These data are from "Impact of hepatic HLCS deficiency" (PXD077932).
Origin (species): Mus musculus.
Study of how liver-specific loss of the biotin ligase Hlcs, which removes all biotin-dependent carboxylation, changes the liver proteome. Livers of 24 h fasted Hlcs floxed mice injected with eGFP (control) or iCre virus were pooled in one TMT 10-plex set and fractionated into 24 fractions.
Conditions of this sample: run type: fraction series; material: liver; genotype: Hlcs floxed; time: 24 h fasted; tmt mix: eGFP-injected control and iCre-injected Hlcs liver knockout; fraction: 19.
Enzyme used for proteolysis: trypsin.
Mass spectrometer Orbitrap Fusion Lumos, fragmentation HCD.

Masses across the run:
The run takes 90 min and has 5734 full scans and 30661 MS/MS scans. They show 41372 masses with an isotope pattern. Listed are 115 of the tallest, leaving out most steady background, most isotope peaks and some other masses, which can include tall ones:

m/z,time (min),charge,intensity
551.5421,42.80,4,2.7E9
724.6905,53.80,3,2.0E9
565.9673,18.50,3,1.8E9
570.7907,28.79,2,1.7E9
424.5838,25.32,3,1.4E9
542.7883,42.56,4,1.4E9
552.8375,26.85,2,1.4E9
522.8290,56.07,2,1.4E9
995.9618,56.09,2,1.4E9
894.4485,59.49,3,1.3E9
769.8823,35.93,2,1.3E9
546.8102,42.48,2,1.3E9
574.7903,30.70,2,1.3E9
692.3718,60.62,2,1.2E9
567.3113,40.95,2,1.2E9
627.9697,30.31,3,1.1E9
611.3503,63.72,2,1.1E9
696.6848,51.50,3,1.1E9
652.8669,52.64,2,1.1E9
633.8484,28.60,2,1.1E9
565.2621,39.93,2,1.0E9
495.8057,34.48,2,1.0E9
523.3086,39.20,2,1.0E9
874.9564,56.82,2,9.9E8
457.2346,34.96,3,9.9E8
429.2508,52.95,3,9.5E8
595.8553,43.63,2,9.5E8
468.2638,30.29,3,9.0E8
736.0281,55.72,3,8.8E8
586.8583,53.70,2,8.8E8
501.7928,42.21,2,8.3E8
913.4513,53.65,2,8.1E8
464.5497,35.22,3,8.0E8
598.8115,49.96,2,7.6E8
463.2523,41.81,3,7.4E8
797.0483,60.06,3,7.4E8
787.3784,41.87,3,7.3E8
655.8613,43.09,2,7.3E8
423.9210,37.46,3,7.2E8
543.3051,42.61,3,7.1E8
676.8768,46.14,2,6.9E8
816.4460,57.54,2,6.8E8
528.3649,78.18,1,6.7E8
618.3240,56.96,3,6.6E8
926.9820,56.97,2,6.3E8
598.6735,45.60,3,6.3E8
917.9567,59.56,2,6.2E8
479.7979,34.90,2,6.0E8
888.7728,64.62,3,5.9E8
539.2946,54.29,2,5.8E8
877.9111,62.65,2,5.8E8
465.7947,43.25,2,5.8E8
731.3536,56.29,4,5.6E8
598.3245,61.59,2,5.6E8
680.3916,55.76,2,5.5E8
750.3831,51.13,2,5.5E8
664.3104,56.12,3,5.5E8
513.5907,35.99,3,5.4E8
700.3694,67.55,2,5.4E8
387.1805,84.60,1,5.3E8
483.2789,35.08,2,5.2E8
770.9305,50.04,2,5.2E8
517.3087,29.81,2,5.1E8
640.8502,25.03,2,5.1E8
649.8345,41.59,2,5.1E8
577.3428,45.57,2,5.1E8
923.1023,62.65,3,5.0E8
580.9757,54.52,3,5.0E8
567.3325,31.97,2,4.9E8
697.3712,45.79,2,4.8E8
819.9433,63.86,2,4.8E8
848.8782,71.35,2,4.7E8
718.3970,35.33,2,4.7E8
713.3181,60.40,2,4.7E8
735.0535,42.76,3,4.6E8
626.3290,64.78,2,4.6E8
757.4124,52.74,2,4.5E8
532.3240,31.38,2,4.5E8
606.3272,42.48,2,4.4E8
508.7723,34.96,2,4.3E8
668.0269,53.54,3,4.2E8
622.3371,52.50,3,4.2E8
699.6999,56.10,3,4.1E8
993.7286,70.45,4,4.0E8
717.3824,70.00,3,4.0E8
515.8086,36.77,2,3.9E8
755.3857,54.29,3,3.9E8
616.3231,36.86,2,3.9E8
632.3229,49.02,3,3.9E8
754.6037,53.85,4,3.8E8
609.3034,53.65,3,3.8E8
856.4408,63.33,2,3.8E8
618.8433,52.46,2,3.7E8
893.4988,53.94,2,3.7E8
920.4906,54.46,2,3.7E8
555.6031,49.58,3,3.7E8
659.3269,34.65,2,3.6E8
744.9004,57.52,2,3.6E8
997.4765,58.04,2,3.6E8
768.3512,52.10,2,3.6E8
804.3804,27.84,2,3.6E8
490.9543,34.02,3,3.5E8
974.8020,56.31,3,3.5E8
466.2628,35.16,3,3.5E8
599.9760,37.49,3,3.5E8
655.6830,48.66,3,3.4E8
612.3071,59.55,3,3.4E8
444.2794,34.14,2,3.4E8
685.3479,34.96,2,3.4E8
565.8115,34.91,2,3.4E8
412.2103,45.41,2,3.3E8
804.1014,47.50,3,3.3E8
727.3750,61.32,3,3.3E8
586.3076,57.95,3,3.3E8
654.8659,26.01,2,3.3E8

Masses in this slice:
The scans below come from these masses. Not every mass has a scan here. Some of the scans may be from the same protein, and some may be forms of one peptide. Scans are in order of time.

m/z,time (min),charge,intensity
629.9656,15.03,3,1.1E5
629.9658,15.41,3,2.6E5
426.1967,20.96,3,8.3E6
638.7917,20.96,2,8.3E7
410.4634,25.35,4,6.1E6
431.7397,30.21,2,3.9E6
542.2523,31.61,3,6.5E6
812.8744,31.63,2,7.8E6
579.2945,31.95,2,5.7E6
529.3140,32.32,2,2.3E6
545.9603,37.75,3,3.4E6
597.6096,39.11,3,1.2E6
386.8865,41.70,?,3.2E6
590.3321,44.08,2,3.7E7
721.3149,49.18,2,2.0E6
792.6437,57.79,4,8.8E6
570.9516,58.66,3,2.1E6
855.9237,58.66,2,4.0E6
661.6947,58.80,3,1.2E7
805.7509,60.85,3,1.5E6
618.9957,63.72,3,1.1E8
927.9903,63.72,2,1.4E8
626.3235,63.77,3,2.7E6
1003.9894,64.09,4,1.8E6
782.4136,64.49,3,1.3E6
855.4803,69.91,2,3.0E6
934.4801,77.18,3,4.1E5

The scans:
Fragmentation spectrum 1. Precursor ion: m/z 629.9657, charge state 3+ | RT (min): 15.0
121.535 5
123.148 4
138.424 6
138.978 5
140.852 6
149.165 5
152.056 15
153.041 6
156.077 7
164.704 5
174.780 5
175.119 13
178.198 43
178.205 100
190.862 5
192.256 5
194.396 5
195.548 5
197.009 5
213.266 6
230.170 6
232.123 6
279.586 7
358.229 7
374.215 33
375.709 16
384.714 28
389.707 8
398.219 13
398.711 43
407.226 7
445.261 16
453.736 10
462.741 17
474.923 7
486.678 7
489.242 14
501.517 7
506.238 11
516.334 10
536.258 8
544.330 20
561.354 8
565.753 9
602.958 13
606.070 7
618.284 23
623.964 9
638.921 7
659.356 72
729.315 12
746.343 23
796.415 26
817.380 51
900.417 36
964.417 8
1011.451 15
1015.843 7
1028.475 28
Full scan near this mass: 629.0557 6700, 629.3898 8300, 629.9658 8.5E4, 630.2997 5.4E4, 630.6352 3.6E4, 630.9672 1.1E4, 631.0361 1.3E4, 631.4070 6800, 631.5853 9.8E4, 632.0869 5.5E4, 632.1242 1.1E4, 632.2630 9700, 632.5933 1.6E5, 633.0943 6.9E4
Candidate: (tmt)-QSVN(deam)HQM(ox)AQEDAQR
Match probability: 99%
Competing matches: none
Source protein: Annexin A7 (Anxa7, Q07076)
Interpreted peaks:
659.356	b4
817.380	y7
398.711	b5^2+
900.417	y8-64
374.215	y3
1028.475	y9-64
796.415	b5
746.343	y6
618.284	y5
544.330	b3
462.741	b6^2+
445.261	b2
489.242	y4
175.119	y1
729.315	y6-17
453.736	b6-18^2+
516.334	a3
623.964	precursor-18^3+
964.417	y8
389.707	b5-18^2+
536.258	b7^2+
358.229	b1
230.170	tag ion

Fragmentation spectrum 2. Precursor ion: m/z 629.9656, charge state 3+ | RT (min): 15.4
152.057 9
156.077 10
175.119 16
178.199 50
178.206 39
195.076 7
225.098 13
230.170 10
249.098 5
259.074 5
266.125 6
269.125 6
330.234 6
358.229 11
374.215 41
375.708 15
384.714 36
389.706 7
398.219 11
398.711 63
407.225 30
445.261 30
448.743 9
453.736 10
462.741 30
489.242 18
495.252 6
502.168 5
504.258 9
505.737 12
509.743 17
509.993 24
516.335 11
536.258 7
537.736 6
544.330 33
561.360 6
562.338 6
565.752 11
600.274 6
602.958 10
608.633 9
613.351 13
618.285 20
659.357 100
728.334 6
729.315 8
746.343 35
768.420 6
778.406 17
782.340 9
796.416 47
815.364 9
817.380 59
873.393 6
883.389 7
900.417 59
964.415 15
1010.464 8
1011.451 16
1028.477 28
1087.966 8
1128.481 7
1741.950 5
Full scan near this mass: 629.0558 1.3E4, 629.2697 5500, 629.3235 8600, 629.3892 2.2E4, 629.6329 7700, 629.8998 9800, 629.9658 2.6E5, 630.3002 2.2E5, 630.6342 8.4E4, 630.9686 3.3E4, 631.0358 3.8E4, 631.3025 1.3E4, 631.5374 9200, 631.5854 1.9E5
Same precursor as scan 1 and at about the same time. The peaks in common include scan 1's b7^2+, y1, y3, y4, y5, y6, y7 and y8.
Candidate: (tmt)-QSVN(deam)HQM(ox)AQEDAQR
Match probability: 99%
Competing matches: none
Source protein: Annexin A7 (Anxa7, Q07076)
Interpreted peaks:
659.357	b4
398.711	b5^2+
817.380	y7
900.417	y8-64
796.416	b5
374.215	y3
746.343	y6
544.330	b3
445.261	b2
462.741	b6^2+
1028.477	y9-64
618.285	y5
489.242	y4
778.406	b5-18
175.119	y1
964.415	y8
516.335	a3
358.229	b1
230.170	tag ion
453.736	b6-18^2+
608.633	precursor-64^3+
729.315	y6-17
536.258	b7^2+
389.706	b5-18^2+
728.334	y6-18
600.274	y5-18
266.125	int. HQ
768.420	a5
330.234	a1
537.736	y9-18^2+

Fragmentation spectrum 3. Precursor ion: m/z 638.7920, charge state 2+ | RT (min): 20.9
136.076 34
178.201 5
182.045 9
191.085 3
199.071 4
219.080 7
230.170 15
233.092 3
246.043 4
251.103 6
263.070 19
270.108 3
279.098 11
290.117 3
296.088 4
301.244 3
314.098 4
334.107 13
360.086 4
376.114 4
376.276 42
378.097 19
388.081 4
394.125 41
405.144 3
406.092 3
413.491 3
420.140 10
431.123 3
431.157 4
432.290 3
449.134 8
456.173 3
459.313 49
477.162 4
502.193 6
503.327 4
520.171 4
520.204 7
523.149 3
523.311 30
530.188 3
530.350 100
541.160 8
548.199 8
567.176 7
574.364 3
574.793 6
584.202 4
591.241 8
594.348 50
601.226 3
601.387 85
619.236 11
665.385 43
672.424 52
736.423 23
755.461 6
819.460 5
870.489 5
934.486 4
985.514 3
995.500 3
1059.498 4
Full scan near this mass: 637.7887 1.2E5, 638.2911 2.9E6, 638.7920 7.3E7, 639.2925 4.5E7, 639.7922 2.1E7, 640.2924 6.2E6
Candidate: YDDM(ox)ASAMK(tmt)
Match probability: 95%
Competing matches: none
Source protein: 14-3-3 protein eta (Ywhah, P68510)
Interpreted peaks:
665.385	y4
376.276	y1
394.125	b3
136.076	Y immonium
736.423	y5
378.097	int. DDM(ox)
230.170	tag ion
334.107	int. DM(ox)A
279.098	b2
449.134	int. DDM(ox)A
541.160	b4
548.199	b5-64
251.103	a2
819.460	y6-64
376.114	b3-18
934.486	y7-64
477.162	b4-64
523.149	b4-18
290.117	int. SAM

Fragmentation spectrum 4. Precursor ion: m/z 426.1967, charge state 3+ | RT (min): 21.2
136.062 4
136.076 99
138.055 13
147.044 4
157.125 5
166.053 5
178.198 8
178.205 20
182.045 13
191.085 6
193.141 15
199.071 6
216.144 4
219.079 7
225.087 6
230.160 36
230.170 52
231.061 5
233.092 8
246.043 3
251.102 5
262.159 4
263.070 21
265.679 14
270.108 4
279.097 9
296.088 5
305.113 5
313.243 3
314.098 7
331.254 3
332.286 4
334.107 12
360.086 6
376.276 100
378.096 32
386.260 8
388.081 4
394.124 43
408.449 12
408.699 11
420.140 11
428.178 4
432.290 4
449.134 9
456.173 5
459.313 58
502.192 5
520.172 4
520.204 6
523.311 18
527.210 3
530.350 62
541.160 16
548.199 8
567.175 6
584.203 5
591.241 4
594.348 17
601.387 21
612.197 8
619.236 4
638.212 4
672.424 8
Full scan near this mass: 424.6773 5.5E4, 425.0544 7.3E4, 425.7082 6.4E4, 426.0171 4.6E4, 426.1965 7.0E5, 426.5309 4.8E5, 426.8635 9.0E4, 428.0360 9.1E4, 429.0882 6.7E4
Same neutral mass as scan 3, in a different charge state and at about the same time. A modification may sit on another residue here, which would move the fragments between the two sites. The peaks in common include scan 3's b2, b3 and y1.
Candidate: YDDMASAM(ox)K(tmt)
Match probability: 98%
Competing matches: none
Source protein: 14-3-3 protein eta (Ywhah, P68510)
Interpreted peaks:
376.276	y1
136.076	Y immonium
530.350	y3-64
459.313	y2-64
230.170	tag ion
394.124	b3
230.160	y2-64^2+
523.311	y2
594.348	y3
279.097	b2
251.102	a2
262.159	y2^2+

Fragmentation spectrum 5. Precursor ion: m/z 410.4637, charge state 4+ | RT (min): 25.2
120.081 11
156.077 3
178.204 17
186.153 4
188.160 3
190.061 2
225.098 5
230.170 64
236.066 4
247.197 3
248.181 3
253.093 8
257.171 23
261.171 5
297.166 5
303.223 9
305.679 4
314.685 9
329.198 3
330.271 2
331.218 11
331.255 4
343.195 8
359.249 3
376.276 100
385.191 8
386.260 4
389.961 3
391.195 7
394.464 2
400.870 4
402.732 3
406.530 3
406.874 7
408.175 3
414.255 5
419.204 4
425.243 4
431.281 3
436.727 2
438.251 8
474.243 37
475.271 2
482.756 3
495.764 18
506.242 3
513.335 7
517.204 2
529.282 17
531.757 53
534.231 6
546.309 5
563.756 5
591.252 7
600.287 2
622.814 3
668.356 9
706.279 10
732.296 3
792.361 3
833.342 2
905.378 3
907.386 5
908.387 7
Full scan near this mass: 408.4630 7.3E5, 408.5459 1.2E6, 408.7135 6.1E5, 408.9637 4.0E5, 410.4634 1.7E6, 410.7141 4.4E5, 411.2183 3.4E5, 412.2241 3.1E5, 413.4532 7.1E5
Candidate: (tmt)-TM(ox)DRFDDHK(tmt)
Match probability: 98%
Competing matches: none
Source protein: V-type proton ATPase subunit S1 (Atp6ap1, Q9R1Q9)
Interpreted peaks:
376.276	y1
230.170	tag ion
257.171	y2^2+
529.282	b3-64
331.218	b1
120.081	F immonium
314.685	y3^2+
303.223	a1
513.335	y2
534.231	int. DRFD
563.756	b7^2+
414.255	b2-64
305.679	y3-18^2+
419.204	int. DRF
506.242	b6^2+
359.249	y1-17
394.464	precursor-64^4+
436.727	y5-18^2+

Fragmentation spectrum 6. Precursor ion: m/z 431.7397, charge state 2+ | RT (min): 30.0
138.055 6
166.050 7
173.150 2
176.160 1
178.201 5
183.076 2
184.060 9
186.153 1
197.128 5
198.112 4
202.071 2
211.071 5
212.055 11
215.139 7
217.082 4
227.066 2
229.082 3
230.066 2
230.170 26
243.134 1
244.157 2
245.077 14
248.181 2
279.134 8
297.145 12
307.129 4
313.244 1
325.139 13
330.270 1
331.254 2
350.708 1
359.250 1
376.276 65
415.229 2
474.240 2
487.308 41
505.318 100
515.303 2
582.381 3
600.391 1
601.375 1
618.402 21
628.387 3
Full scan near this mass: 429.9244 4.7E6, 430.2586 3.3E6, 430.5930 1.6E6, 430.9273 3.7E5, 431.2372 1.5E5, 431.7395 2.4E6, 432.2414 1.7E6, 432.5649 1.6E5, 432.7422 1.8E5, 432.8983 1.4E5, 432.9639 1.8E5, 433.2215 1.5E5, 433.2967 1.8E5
Candidate: no reliable match

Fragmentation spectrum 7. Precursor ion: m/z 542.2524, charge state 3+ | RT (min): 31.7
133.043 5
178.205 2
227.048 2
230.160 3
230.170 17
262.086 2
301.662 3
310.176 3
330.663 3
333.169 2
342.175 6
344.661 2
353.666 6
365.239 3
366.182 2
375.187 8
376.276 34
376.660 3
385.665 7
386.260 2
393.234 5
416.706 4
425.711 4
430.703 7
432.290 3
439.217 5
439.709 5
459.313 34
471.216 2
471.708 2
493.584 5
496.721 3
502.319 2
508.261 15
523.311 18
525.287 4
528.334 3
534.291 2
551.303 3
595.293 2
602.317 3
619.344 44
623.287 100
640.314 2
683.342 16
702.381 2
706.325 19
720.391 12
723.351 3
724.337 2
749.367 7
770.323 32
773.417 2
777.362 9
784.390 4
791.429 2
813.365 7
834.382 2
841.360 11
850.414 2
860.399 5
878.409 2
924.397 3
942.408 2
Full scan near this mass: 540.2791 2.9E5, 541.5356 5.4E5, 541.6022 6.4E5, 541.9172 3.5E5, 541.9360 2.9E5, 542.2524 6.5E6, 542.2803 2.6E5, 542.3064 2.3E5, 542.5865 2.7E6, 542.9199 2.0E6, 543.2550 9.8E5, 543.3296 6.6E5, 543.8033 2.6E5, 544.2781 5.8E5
Candidate: (tmt)-YDDM(ox)ATC(cam)M(ox)K(tmt)
Match probability: 99%
Competing matches: none
Source protein: 14-3-3 protein theta (Ywhaq, P68254)
Interpreted peaks:
623.287	b3
619.344	y3-64
376.276	y1
459.313	y2-64
770.323	b4
706.325	b4-64
523.311	y2
230.170	tag ion
683.342	y3
508.261	b2
720.391	y4-64
841.360	b5
777.362	b5-64
813.365	a5
342.175	y3^2+
393.234	b1
133.043	C(cam) immonium
784.390	y4
924.397	b6-18
310.176	y3-64^2+
365.239	a1
878.409	b6-64
791.429	y5-64
262.086	int. TC(cam)
942.408	b6
595.293	a3

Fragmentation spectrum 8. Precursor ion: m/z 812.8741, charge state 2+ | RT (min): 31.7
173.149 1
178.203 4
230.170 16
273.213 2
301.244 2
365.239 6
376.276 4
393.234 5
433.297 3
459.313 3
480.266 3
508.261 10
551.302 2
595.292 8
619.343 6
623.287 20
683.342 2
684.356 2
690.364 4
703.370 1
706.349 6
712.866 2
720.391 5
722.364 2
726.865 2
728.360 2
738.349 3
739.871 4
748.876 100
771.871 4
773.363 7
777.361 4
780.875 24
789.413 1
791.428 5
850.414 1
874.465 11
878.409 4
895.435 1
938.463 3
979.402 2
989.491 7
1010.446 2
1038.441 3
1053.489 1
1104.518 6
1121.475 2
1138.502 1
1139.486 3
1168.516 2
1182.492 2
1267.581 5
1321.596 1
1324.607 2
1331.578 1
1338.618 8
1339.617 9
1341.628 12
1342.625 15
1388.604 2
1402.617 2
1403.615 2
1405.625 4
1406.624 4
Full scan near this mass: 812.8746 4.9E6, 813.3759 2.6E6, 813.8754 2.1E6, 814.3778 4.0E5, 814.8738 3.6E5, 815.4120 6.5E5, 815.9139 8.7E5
The same neutral mass as scan 7, at another charge and at about the same time. Shared peaks include scan 7's b1, b2, b3, y1 and y3.
Candidate: (tmt)-YDDM(ox)ATC(cam)M(ox)K(tmt)
Match probability: 90%
Competing matches: none
Source protein: 14-3-3 protein theta (Ywhaq, P68254)
Interpreted peaks:
780.875	precursor-64^2+
623.287	b3
230.170	tag ion
508.261	b2
595.292	a3
619.343	y3-64
365.239	a1
791.428	y5-64
393.234	b1
720.391	y4-64
376.276	y1
777.361	b5-64
878.409	b6-64
459.313	y2-64
480.266	a2
938.463	y6-64
1038.441	b7-64
1168.516	y8-64
683.342	y3
1053.489	y7-64

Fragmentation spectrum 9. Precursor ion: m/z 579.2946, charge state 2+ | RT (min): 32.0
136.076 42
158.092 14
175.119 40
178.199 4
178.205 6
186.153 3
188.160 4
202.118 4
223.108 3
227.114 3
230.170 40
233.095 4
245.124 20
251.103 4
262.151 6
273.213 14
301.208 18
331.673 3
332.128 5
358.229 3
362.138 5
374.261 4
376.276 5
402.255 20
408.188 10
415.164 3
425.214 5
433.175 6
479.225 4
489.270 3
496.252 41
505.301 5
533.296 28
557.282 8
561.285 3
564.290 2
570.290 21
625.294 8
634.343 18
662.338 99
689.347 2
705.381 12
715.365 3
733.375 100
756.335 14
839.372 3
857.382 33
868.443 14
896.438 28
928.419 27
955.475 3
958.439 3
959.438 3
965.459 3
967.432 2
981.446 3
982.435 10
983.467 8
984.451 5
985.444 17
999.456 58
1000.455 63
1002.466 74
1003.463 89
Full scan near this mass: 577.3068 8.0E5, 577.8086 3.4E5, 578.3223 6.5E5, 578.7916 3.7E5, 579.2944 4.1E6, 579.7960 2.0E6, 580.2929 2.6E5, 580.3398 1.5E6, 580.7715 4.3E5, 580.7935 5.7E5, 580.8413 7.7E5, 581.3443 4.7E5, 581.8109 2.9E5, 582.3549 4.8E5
Candidate: (tmt)-ATMEAYSR
Match probability: 99%
Competing matches: none
Source protein: Annexin A7 (Anxa7, Q07076)
Interpreted peaks:
733.375	b5
662.338	b4
136.076	Y immonium
496.252	y4
230.170	tag ion
175.119	y1
857.382	y7
533.296	b3
896.438	b6
570.290	precursor-18^2+
402.255	b2
245.124	y2-17
301.208	b1
634.343	a4
273.213	a1
756.335	y6
158.092	y1-17
868.443	a6
705.381	a5
408.188	y3-17
625.294	y5
983.467	b7
433.175	int. TMEA
262.151	y2
425.214	y3
505.301	a3
332.128	int. MEA
362.138	int. TME
233.095	int. TM
374.261	a2
479.225	y4-17
251.103	int. YS
715.365	b5-18
955.475	a7
839.372	y7-18
965.459	b7-18
223.108	int. YS-28

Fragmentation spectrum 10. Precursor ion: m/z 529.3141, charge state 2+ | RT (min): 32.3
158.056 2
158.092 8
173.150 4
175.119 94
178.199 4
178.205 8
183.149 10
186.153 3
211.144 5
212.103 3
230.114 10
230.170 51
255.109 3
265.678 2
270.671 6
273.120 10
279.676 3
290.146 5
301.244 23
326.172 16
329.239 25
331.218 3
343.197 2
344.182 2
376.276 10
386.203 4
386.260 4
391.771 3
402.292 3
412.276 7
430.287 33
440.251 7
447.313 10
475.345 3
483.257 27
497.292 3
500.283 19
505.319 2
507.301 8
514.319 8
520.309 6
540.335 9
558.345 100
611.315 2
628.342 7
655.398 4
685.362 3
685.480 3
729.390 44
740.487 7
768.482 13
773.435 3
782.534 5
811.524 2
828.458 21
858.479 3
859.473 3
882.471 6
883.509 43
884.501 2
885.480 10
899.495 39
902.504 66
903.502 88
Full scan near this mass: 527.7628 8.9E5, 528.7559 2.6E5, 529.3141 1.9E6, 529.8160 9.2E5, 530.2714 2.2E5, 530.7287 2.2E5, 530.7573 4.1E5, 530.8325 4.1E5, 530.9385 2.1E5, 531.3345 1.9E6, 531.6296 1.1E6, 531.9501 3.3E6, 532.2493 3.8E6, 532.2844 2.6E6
Candidate: (tmt)-VTQPLDR
Match probability: 99%
Competing matches: none
Source protein: Cadherin-1 (Cdh1, P09803)
Interpreted peaks:
558.345	b3
175.119	y1
230.170	tag ion
729.390	y6
883.509	b6
430.287	b2
483.257	y4-17
329.239	b1
301.244	a1
500.283	y4
326.172	int. PLD
768.482	b5
183.149	int. PL-28
230.114	int. TQ
273.120	y2-17
540.335	b3-18
158.092	y1-17
440.251	int. TQPL
412.276	b2-18
628.342	y5
740.487	a5
520.309	precursor-18^2+
211.144	int. PL
290.146	y2
386.203	y3-17
655.398	b4
212.103	int. TQ-18
402.292	a2
611.315	y5-17

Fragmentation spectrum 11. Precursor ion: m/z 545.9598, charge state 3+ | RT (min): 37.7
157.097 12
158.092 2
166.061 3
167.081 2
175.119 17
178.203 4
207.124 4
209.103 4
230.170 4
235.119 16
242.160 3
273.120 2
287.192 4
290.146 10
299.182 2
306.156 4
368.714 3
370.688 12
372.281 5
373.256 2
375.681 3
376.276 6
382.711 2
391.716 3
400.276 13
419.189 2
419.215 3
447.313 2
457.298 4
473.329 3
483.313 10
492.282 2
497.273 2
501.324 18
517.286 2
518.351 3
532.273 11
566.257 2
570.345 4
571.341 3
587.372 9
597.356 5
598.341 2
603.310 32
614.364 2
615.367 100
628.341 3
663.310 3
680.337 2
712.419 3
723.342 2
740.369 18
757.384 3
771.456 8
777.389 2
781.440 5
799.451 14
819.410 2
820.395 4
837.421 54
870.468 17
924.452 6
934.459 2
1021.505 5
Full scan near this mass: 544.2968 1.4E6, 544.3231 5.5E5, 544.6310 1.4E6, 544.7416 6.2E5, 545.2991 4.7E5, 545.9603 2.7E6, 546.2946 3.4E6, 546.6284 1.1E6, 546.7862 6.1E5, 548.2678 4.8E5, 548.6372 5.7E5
Candidate: (tmt)-GLTNPSPHALEDR
Match probability: 99%
Competing matches: none
Source protein: Indoleamine 2,3-dioxygenase 2 (Ido2, Q8R0V5)
Interpreted peaks:
615.367	b4
837.421	y7
603.310	y5
501.324	b3
740.369	y6
175.119	y1
235.119	int. PH
799.451	b6
400.276	b2
370.688	y6^2+
532.273	y4
290.146	y2
483.313	b3-18
587.372	a4
771.456	a6
924.452	y8
781.440	b6-18
597.356	b4-18
1021.505	y9
372.281	a2
287.192	b1
230.170	tag ion
207.124	int. PH-28
209.103	int. HA
306.156	int. PHA
820.395	y7-17
419.215	y7^2+
473.329	a3
712.419	b5
663.310	int. PHALED
723.342	y6-17
517.286	b8^2+
273.120	y2-17
419.189	y3
819.410	y7-18
158.092	y1-17
598.341	b4-17

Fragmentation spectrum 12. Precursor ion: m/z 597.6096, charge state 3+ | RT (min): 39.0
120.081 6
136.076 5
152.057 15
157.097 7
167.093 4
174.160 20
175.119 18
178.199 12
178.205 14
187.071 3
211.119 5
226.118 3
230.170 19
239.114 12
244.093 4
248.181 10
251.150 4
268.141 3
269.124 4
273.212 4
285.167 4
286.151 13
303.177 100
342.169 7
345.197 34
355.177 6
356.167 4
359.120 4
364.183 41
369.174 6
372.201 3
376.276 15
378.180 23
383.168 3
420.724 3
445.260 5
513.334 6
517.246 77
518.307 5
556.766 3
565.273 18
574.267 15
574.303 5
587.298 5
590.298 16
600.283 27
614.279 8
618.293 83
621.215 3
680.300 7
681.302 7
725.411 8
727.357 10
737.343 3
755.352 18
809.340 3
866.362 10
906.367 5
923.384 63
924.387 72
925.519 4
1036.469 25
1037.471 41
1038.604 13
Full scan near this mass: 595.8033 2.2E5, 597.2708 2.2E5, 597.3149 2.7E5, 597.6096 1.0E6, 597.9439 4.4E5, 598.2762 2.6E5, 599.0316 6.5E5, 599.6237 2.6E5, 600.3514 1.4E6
Candidate: no confident match

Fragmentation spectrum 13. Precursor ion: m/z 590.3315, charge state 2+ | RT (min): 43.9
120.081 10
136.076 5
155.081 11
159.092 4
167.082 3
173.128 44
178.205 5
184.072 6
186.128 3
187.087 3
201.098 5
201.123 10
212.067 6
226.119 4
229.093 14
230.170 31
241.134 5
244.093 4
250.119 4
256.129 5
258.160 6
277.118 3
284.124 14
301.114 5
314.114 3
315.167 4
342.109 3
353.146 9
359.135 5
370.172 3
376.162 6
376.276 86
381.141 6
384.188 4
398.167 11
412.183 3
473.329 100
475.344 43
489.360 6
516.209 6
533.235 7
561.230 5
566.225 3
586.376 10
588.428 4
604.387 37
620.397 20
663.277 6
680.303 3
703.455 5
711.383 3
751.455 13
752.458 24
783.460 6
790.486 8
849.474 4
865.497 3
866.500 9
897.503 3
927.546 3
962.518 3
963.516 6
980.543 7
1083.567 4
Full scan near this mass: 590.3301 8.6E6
Candidate: SINNFEVK(tmt)
Match probability: 99%
Competing matches: none
Source protein: Caspase-3 (Casp3, P70677)
Interpreted peaks:
376.276	y1
173.128	a2
475.344	y2
604.387	y3
230.170	tag ion
751.455	y4
586.376	y3-18
201.123	b2
120.081	F immonium
376.162	int. NNF
315.167	b3
865.497	y5
412.183	b4-17
962.518	y6-17

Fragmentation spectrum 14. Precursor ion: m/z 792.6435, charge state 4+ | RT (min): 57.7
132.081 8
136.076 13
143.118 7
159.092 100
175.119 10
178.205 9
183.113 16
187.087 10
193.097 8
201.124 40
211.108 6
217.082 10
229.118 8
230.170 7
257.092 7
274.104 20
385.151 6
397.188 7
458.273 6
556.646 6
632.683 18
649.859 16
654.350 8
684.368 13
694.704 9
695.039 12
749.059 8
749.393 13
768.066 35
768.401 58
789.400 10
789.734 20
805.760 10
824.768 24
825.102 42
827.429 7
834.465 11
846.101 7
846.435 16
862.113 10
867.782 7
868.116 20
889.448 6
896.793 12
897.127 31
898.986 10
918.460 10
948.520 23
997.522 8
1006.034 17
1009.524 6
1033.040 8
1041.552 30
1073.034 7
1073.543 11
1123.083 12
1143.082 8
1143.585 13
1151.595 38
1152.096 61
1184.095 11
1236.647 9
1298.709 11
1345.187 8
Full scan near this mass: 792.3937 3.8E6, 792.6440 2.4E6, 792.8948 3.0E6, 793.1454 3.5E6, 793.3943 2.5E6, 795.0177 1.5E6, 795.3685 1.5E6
Candidate: no reliable match

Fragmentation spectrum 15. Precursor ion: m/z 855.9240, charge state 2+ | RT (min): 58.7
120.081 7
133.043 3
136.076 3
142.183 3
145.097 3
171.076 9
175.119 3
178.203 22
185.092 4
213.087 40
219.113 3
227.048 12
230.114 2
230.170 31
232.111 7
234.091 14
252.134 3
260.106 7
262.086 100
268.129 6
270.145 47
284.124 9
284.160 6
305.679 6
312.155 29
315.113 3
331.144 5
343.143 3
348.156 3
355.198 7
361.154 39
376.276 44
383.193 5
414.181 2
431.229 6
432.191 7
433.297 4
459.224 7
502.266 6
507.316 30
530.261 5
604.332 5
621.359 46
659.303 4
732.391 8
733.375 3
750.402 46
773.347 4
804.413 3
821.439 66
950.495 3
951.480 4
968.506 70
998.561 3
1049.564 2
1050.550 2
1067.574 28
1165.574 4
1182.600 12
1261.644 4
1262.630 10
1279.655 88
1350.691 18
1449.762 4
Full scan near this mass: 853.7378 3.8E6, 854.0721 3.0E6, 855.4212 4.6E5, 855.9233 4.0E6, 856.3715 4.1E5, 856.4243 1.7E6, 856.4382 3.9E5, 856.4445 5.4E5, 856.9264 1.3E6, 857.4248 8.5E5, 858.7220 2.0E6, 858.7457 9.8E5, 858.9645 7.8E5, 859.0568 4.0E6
Candidate: TC(cam)VAPDVFAENMK(tmt)
Match probability: 99%
Competing matches: none
Source protein: Hydroxymethylglutaryl-CoA synthase, cytoplasmic (Hmgcs1, Q8JZK9)
Interpreted peaks:
262.086	b2
1279.655	y9
968.506	y6
821.439	y5
621.359	y3
750.402	y4
376.276	y1
213.087	int. PD
361.154	b3
230.170	tag ion
507.316	y2
312.155	int. PDV
1067.574	y7
1350.691	y10
234.091	a2
1182.600	y8
1262.630	y9-17
284.124	int. APD
732.391	y4-18
459.224	int. PDVF
260.106	int. C(cam)V
432.191	b4
232.111	int. C(cam)V-28
120.081	F immonium
604.332	y3-17
530.261	int. PDVFA
383.193	int. VAPD
331.144	int. C(cam)VA
1165.574	y8-17
659.303	int. PDVFAE
951.480	y6-17
185.092	int. PD-28
1449.762	y11
1261.644	y9-18
133.043	C(cam) immonium
733.375	y4-17
804.413	y5-17
348.156	int. FAE
343.143	b3-18
950.495	y6-18
219.113	int. FA
1050.550	y7-17
1049.564	y7-18
414.181	b4-18

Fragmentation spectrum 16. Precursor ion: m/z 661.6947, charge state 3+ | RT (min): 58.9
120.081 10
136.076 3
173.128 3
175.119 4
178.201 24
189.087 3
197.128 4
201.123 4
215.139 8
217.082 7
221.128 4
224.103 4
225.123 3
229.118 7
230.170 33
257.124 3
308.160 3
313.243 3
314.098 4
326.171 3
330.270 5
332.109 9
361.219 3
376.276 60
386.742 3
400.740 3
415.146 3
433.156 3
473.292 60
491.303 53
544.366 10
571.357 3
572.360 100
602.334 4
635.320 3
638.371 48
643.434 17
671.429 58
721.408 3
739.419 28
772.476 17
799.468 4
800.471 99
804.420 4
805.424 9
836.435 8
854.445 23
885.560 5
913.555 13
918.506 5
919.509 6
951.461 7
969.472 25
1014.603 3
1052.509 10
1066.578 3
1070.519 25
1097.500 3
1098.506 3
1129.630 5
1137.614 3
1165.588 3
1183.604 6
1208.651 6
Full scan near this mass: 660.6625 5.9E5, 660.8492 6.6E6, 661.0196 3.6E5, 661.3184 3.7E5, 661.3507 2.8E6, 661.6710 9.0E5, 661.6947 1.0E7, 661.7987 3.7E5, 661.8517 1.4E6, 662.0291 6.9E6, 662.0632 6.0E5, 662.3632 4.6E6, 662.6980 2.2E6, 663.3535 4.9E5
Candidate: K(tmt)DVVELTDDTFDK(tmt)
Match probability: 98%
Competing matches: none
Source protein: Protein disulfide-isomerase A6 (Pdia6, Q922R8)
Interpreted peaks:
572.360	b3
800.471	b5
473.292	b2
376.276	y1
671.429	b4
491.303	y2
638.371	y3
230.170	tag ion
739.419	y4
1070.519	y7
969.472	y6
854.445	y5
643.434	a4
772.476	a5
913.555	b6
120.081	F immonium
1052.509	y7-18
544.366	a3
332.109	int. TDD
215.139	int. LT
836.435	y5-18
229.118	int. VE
217.082	int. TD
951.461	y6-18
1183.604	y8
885.560	a6
330.270	a1
1129.630	b8
197.128	int. LT-18
201.123	int. VE-28
314.098	int. TDD-18
189.087	int. TD-28
400.740	b5^2+
1165.588	y8-18
1014.603	b7
721.408	y4-18
433.156	int. TDDT

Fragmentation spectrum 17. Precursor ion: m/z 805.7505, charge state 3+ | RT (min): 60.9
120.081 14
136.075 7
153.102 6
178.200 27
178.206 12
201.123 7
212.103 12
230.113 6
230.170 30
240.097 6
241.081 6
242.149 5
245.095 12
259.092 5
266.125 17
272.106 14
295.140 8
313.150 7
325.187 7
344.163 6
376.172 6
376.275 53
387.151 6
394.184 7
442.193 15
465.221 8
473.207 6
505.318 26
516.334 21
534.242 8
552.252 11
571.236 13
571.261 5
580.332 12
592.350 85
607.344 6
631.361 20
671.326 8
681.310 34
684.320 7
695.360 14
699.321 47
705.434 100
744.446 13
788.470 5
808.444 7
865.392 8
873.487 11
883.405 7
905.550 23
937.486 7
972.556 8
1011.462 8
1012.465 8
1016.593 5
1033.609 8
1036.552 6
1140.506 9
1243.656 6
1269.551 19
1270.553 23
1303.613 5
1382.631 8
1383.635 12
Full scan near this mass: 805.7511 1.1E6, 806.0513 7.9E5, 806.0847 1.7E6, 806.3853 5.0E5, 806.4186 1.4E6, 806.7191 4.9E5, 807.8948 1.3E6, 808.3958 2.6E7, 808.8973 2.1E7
Candidate: HQQASFPSQEELQTVISEK(tmt)
Match probability: 99%
Competing matches: none
Source protein: Kinectin 1 (Ktn1, F8VQC7)
Interpreted peaks:
705.434	y4
592.350	y3
376.275	y1
699.321	b6
681.310	b6-18
230.170	tag ion
505.318	y2
1270.553	b11 isotope
905.550	y6
1269.551	b11
266.125	b2
442.193	int. PSQE
120.081	F immonium
571.236	int. PSQEE
1383.635	b12 isotope
212.103	int. QT-18
552.252	b5
1140.506	b10
1033.609	y7
1012.465	b9 isotope
671.326	a6
534.242	b5-18
465.221	b4
1382.631	b12
295.140	int. PSQ-18
865.392	b8-18
1011.462	b9
883.405	b8
313.150	int. PSQ
394.184	b3
684.320	int. PSQEEL
201.123	int. TV
376.172	b3-18
230.113	int. QT
241.081	int. EE-18
387.151	int. QEE
242.149	int. LQ
259.092	int. EE

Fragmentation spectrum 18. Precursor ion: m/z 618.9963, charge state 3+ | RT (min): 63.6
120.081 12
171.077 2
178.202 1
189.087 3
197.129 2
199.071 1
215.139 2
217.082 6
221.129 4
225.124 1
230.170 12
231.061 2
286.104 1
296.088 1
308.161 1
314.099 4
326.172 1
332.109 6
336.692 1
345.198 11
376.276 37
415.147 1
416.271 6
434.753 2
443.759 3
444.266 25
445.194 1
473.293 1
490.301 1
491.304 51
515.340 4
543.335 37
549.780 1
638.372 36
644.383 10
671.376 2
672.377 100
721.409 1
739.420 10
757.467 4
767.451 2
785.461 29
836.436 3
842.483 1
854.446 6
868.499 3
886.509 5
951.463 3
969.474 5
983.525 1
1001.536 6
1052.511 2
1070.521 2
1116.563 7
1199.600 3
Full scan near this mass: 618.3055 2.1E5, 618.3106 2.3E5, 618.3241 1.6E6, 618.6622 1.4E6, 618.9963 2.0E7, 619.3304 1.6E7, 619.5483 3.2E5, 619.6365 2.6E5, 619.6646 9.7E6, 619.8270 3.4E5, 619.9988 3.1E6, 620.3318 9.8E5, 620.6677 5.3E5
Against scan 16, this peptide measures about 128.10 Da lighter. Recurring here: that scan's y1, y2, y3, y4, y5, y6 and y7. Moved by the same mass: scan 16's b2 to 345.198 (b1 here), b3 to 444.266 (b2 here), b4 to 543.335 (b3 here), b5 to 672.377 (b4 here), b6 to 785.461 (b5 here).
Candidate: (tmt)-DVVELTDDTFDK(tmt)
Match probability: 99%
Competing matches: none
Source protein: Protein disulfide-isomerase A6 (Pdia6, Q922R8)
Interpreted peaks:
672.377	b4
491.304	y2
543.335	b3
376.276	y1
638.372	y3
785.461	b5
444.266	b2
120.081	F immonium
230.170	tag ion
345.198	b1
739.420	y4
644.383	a4
1116.563	b8
217.082	int. TD
416.271	a2
854.446	y5
332.109	int. TDD
1001.536	b7
886.509	b6
969.474	y6
757.467	a5
515.340	a3
314.099	int. TDD-18
836.436	y5-18
1199.600	b9-18
868.499	b6-18
951.463	y6-18
189.087	int. TD-28
215.139	int. LT
197.129	int. LT-18
231.061	int. DD
1070.521	y7
767.451	b5-18
1052.511	y7-18
199.071	int. TD-18
473.293	y2-18
721.409	y4-18
983.525	b7-18
445.194	int. LTDD

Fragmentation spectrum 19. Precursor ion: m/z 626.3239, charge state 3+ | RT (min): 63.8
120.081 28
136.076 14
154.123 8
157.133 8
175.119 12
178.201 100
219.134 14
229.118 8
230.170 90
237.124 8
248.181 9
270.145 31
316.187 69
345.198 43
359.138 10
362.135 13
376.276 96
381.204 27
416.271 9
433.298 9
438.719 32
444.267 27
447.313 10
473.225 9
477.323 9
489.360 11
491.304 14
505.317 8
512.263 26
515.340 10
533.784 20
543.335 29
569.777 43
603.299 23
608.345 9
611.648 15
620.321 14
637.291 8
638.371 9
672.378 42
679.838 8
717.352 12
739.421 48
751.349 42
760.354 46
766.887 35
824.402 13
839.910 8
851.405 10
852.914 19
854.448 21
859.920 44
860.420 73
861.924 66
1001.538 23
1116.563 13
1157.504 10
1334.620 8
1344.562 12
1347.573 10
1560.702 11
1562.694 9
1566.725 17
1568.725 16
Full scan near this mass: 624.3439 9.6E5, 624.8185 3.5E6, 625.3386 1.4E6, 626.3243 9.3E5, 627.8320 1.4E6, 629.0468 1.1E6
Compared with scan 18, this peptide measures about 21.98 Da heavier. Shared peaks include scan 18's b2, b3, b4, b7, y1, y2, y3 and y4.
Candidate: (tmt)-DVVELTDDTFDK(tmt) with a sodium ion in place of a proton (+21.982 Da); the site is not settled
Match probability: 90%
Competing matches: none
Source protein: Protein disulfide-isomerase A6 (Pdia6, Q922R8)
Interpreted peaks:
376.276	y1
230.170	tag ion
739.421	y4
345.198	b1
672.378	b4
766.887	y11^2+
438.719	y5^2+
543.335	b3
120.081	F immonium
444.267	b2
603.299	y8^2+
1001.538	b7
620.321	precursor-18^3+
491.304	y2
717.352	y10^2+
515.340	a3
416.271	a2
638.371	y3
1334.620	y9

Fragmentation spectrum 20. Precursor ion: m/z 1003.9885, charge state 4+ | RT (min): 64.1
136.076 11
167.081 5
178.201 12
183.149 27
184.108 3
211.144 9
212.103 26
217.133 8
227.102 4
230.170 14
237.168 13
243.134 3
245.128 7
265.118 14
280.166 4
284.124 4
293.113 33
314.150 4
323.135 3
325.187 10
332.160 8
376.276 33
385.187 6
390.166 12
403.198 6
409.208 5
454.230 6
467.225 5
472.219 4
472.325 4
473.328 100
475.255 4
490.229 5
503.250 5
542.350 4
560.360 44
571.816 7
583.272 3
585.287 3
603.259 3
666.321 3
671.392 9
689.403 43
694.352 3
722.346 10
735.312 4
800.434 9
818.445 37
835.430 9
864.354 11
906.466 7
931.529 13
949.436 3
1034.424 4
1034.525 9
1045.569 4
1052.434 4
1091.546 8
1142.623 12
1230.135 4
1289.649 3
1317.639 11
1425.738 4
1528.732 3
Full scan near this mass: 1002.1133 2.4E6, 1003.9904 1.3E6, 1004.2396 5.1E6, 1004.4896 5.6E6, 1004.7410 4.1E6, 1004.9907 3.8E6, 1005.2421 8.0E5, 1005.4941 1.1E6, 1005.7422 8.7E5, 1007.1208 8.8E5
Candidate: YEPIPFSASMNESTPTGITDHIAQGPEPNLEESPK(tmt)
Match probability: 90%
Competing matches: none
Source protein: OCIA domain-containing protein 1 (Ociad1, Q9CRD0)
Interpreted peaks:
473.328	y2
560.360	y3
689.403	y4
818.445	y5
376.276	y1
293.113	b2
183.149	int. PI-28
212.103	int. PN
265.118	a2
230.170	tag ion
237.168	y2^2+
931.529	y6
390.166	b3
1142.623	y8
136.076	Y immonium
325.187	int. PNL
211.144	int. PI
671.392	y4-18
800.434	y5-18
217.133	int. PF-28
332.160	int. PFS
571.816	y8^2+
245.128	int. PF
403.198	int. PFSA
454.230	int. EPNL
490.229	int. PFSAS
503.250	b4
467.225	int. ITDH
314.150	int. PFS-18
1045.569	y7
227.102	int. EP
475.255	a4
284.124	int. GPE
1230.135	y21^2+
542.350	y3-18
1425.738	y11
184.108	int. PN-28
243.134	int. LE
583.272	int. PNLEE
585.287	int. PTGITD

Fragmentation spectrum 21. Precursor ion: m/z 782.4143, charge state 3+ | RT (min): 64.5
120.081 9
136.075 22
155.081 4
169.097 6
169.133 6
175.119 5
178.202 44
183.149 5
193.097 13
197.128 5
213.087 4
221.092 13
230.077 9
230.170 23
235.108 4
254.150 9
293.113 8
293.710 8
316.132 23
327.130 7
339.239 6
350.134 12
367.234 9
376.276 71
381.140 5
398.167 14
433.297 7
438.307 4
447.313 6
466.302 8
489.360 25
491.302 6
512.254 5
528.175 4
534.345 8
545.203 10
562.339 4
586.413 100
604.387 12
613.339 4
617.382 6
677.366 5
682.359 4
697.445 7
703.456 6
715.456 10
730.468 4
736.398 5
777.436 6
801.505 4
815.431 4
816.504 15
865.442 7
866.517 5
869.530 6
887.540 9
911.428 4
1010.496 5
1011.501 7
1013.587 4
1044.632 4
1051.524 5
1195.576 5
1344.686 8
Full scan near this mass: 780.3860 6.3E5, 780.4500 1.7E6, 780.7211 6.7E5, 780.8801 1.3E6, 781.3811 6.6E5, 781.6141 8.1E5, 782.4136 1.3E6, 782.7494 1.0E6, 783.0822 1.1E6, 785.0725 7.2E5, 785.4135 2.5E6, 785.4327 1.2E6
Candidate: DNPAM(ox)PVGLVYEGVATEPLK(tmt)
Match probability: 99%
Competing matches: none
Source protein: Indoleamine 2,3-dioxygenase 2 (Ido2, Q8R0V5)
Interpreted peaks:
586.413	y3
376.276	y1
489.360	y2
316.132	int. PAM(ox)
230.170	tag ion
136.075	Y immonium
816.504	y5
398.167	b4
350.134	int. YEG
715.456	y4
545.203	b5
230.077	b2
887.540	y6
367.234	int. PVGL
254.150	int. PVG
293.710	y3^2+
293.113	int. YE
466.302	int. PVGLV
327.130	b3
697.445	y4-18
869.530	y6-18
169.097	int. PA
169.133	int. PV-28
1010.496	b10
381.140	b4-17
197.128	int. PV
512.254	int. PAM(ox)PV
528.175	b5-17
911.428	b9

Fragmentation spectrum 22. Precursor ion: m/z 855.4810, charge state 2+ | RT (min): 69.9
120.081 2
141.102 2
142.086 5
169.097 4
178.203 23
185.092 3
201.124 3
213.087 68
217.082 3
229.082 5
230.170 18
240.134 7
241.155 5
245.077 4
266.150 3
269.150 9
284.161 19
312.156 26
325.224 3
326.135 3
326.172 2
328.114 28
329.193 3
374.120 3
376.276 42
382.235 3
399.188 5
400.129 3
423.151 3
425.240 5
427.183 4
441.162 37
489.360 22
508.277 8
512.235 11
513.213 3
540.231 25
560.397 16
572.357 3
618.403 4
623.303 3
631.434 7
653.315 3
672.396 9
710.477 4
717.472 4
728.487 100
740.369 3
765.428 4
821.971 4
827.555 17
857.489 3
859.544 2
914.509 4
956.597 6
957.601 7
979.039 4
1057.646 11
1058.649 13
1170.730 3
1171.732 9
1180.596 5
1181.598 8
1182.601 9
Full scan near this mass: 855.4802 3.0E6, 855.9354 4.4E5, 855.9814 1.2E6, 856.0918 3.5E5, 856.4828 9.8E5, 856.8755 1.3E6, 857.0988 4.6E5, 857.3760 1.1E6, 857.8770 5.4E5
Candidate: (ac)-ADPDVLTEVPAALK(tmt)
Match probability: 99%
Competing matches: none
Source protein: General transcription factor IIE subunit 1 (Gtf2e1, Q9D0D5)
Interpreted peaks:
728.487	y5
213.087	int. DP
376.276	y1
441.162	b4
328.114	int. DPD
312.156	int. PDV
540.231	b5
489.360	y2
230.170	tag ion
827.555	y6
560.397	y3
1058.649	y8 isotope
1057.646	y8
512.235	a5
631.434	y4
240.134	int. PAA
956.597	y7
425.240	int. PDVL
229.082	b2
169.097	int. PA
427.183	int. DPDV
1170.730	y9
185.092	int. DP-28
653.315	b6
326.135	b3
423.151	b4-18
326.172	int. EVP
141.102	int. PA-28

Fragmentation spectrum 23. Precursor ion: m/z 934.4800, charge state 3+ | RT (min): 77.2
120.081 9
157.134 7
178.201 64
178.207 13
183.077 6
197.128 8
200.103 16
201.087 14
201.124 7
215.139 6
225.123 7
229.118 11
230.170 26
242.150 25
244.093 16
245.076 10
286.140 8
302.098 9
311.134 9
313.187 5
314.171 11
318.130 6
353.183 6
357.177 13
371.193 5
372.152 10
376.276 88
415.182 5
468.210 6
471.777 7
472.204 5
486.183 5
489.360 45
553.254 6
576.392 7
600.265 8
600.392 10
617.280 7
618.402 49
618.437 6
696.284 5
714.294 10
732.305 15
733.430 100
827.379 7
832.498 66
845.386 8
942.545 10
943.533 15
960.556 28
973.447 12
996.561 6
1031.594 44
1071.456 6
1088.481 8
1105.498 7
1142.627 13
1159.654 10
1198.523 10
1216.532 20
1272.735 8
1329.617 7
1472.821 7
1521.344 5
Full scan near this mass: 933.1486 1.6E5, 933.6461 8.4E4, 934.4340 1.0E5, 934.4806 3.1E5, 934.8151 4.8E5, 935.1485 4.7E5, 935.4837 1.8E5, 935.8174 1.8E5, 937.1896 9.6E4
Candidate: LDGETTDLQDQIAELQAQVDELK(tmt)
Match probability: 99%
Competing matches: none
Source protein: Myosin-10 (Myh10, Q61879)
Interpreted peaks:
733.430	y4
376.276	y1
832.498	y5
618.402	y3
489.360	y2
1031.594	y7
960.556	y6
230.170	tag ion
242.150	int. LQ
1216.532	b11
244.093	int. QD
200.103	int. QA
943.533	y6-17
732.305	b7
201.087	int. AE
357.177	int. DLQ
1142.627	y8-17
973.447	b9
314.171	int. IAE
229.118	b2
372.152	int. QDQ
942.545	y6-18
245.076	int. DE
1159.654	y8
600.392	y3-18
1198.523	b11-18
714.294	b7-18
302.098	int. DGE
1272.735	y9
1088.481	b10
286.140	b3
845.386	b8
1472.821	y11
827.379	b8-18
471.777	y6-18^2+
1329.617	b12
617.280	b6
201.124	a2
183.077	int. AE-18
1071.456	b10-17
353.183	int. ELQ-18
318.130	int. TTD
313.187	int. QIA
415.182	b4
472.204	int. DLQD
371.193	int. ELQ

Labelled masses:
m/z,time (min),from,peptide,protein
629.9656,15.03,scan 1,(tmt)-QSVN(deam)HQM(ox)AQEDAQR,Anxa7
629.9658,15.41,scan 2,(tmt)-QSVN(deam)HQM(ox)AQEDAQR,Anxa7
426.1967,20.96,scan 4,YDDMASAM(ox)K(tmt),Ywhah
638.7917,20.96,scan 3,YDDM(ox)ASAMK(tmt),Ywhah
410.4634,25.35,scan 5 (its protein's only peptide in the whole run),(tmt)-TM(ox)DRFDDHK(tmt),Atp6ap1 (rests on one peptide)
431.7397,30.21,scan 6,no label,-
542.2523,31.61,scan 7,(tmt)-YDDM(ox)ATC(cam)M(ox)K(tmt),Ywhaq
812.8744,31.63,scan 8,(tmt)-YDDM(ox)ATC(cam)M(ox)K(tmt),Ywhaq
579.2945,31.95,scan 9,(tmt)-ATMEAYSR,Anxa7
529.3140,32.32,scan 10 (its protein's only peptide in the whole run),(tmt)-VTQPLDR,Cdh1 (rests on one peptide)
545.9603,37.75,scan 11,(tmt)-GLTNPSPHALEDR,Ido2
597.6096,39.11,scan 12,no label,-
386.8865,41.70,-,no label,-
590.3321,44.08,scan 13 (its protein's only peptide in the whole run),SINNFEVK(tmt),Casp3 (rests on one peptide)
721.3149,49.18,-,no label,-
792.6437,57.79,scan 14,no label,-
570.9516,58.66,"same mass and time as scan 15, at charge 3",TC(cam)VAPDVFAENMK(tmt),Hmgcs1
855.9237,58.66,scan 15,TC(cam)VAPDVFAENMK(tmt),Hmgcs1
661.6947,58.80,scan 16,K(tmt)DVVELTDDTFDK(tmt),Pdia6
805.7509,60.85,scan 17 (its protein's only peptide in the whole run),HQQASFPSQEELQTVISEK(tmt),Ktn1 (rests on one peptide)
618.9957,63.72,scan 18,(tmt)-DVVELTDDTFDK(tmt),Pdia6
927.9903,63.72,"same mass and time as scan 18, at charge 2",(tmt)-DVVELTDDTFDK(tmt),Pdia6
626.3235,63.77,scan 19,(tmt)-DVVELTDDTFDK(tmt) with a sodium ion in place of a proton (+21.982 Da) (unlocalised),Pdia6
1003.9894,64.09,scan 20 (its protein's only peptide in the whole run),YEPIPFSASMNESTPTGITDHIAQGPEPNLEESPK(tmt),Ociad1 (rests on one peptide)
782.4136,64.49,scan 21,DNPAM(ox)PVGLVYEGVATEPLK(tmt),Ido2
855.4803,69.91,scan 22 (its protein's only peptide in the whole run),(ac)-ADPDVLTEVPAALK(tmt),Gtf2e1 (rests on one peptide)
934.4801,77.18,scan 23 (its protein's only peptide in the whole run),LDGETTDLQDQIAELQAQVDELK(tmt),Myh10 (rests on one peptide)

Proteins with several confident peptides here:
- Scans 1, 2 and 9: 2 peptides of Annexin A7 (Anxa7, Q07076). These scans cover residues 310-323 and 353-360 of its 463 residues.
- Scans 11 and 21: 2 peptides of Indoleamine 2,3-dioxygenase 2 (Ido2, Q8R0V5). These scans cover residues 243-262 and 366-378 of its 405 residues.
- Scans 16, 18 and 19: 2 peptides of Protein disulfide-isomerase A6 (Pdia6, Q922R8). These scans cover residues 160-172 of its 440 residues.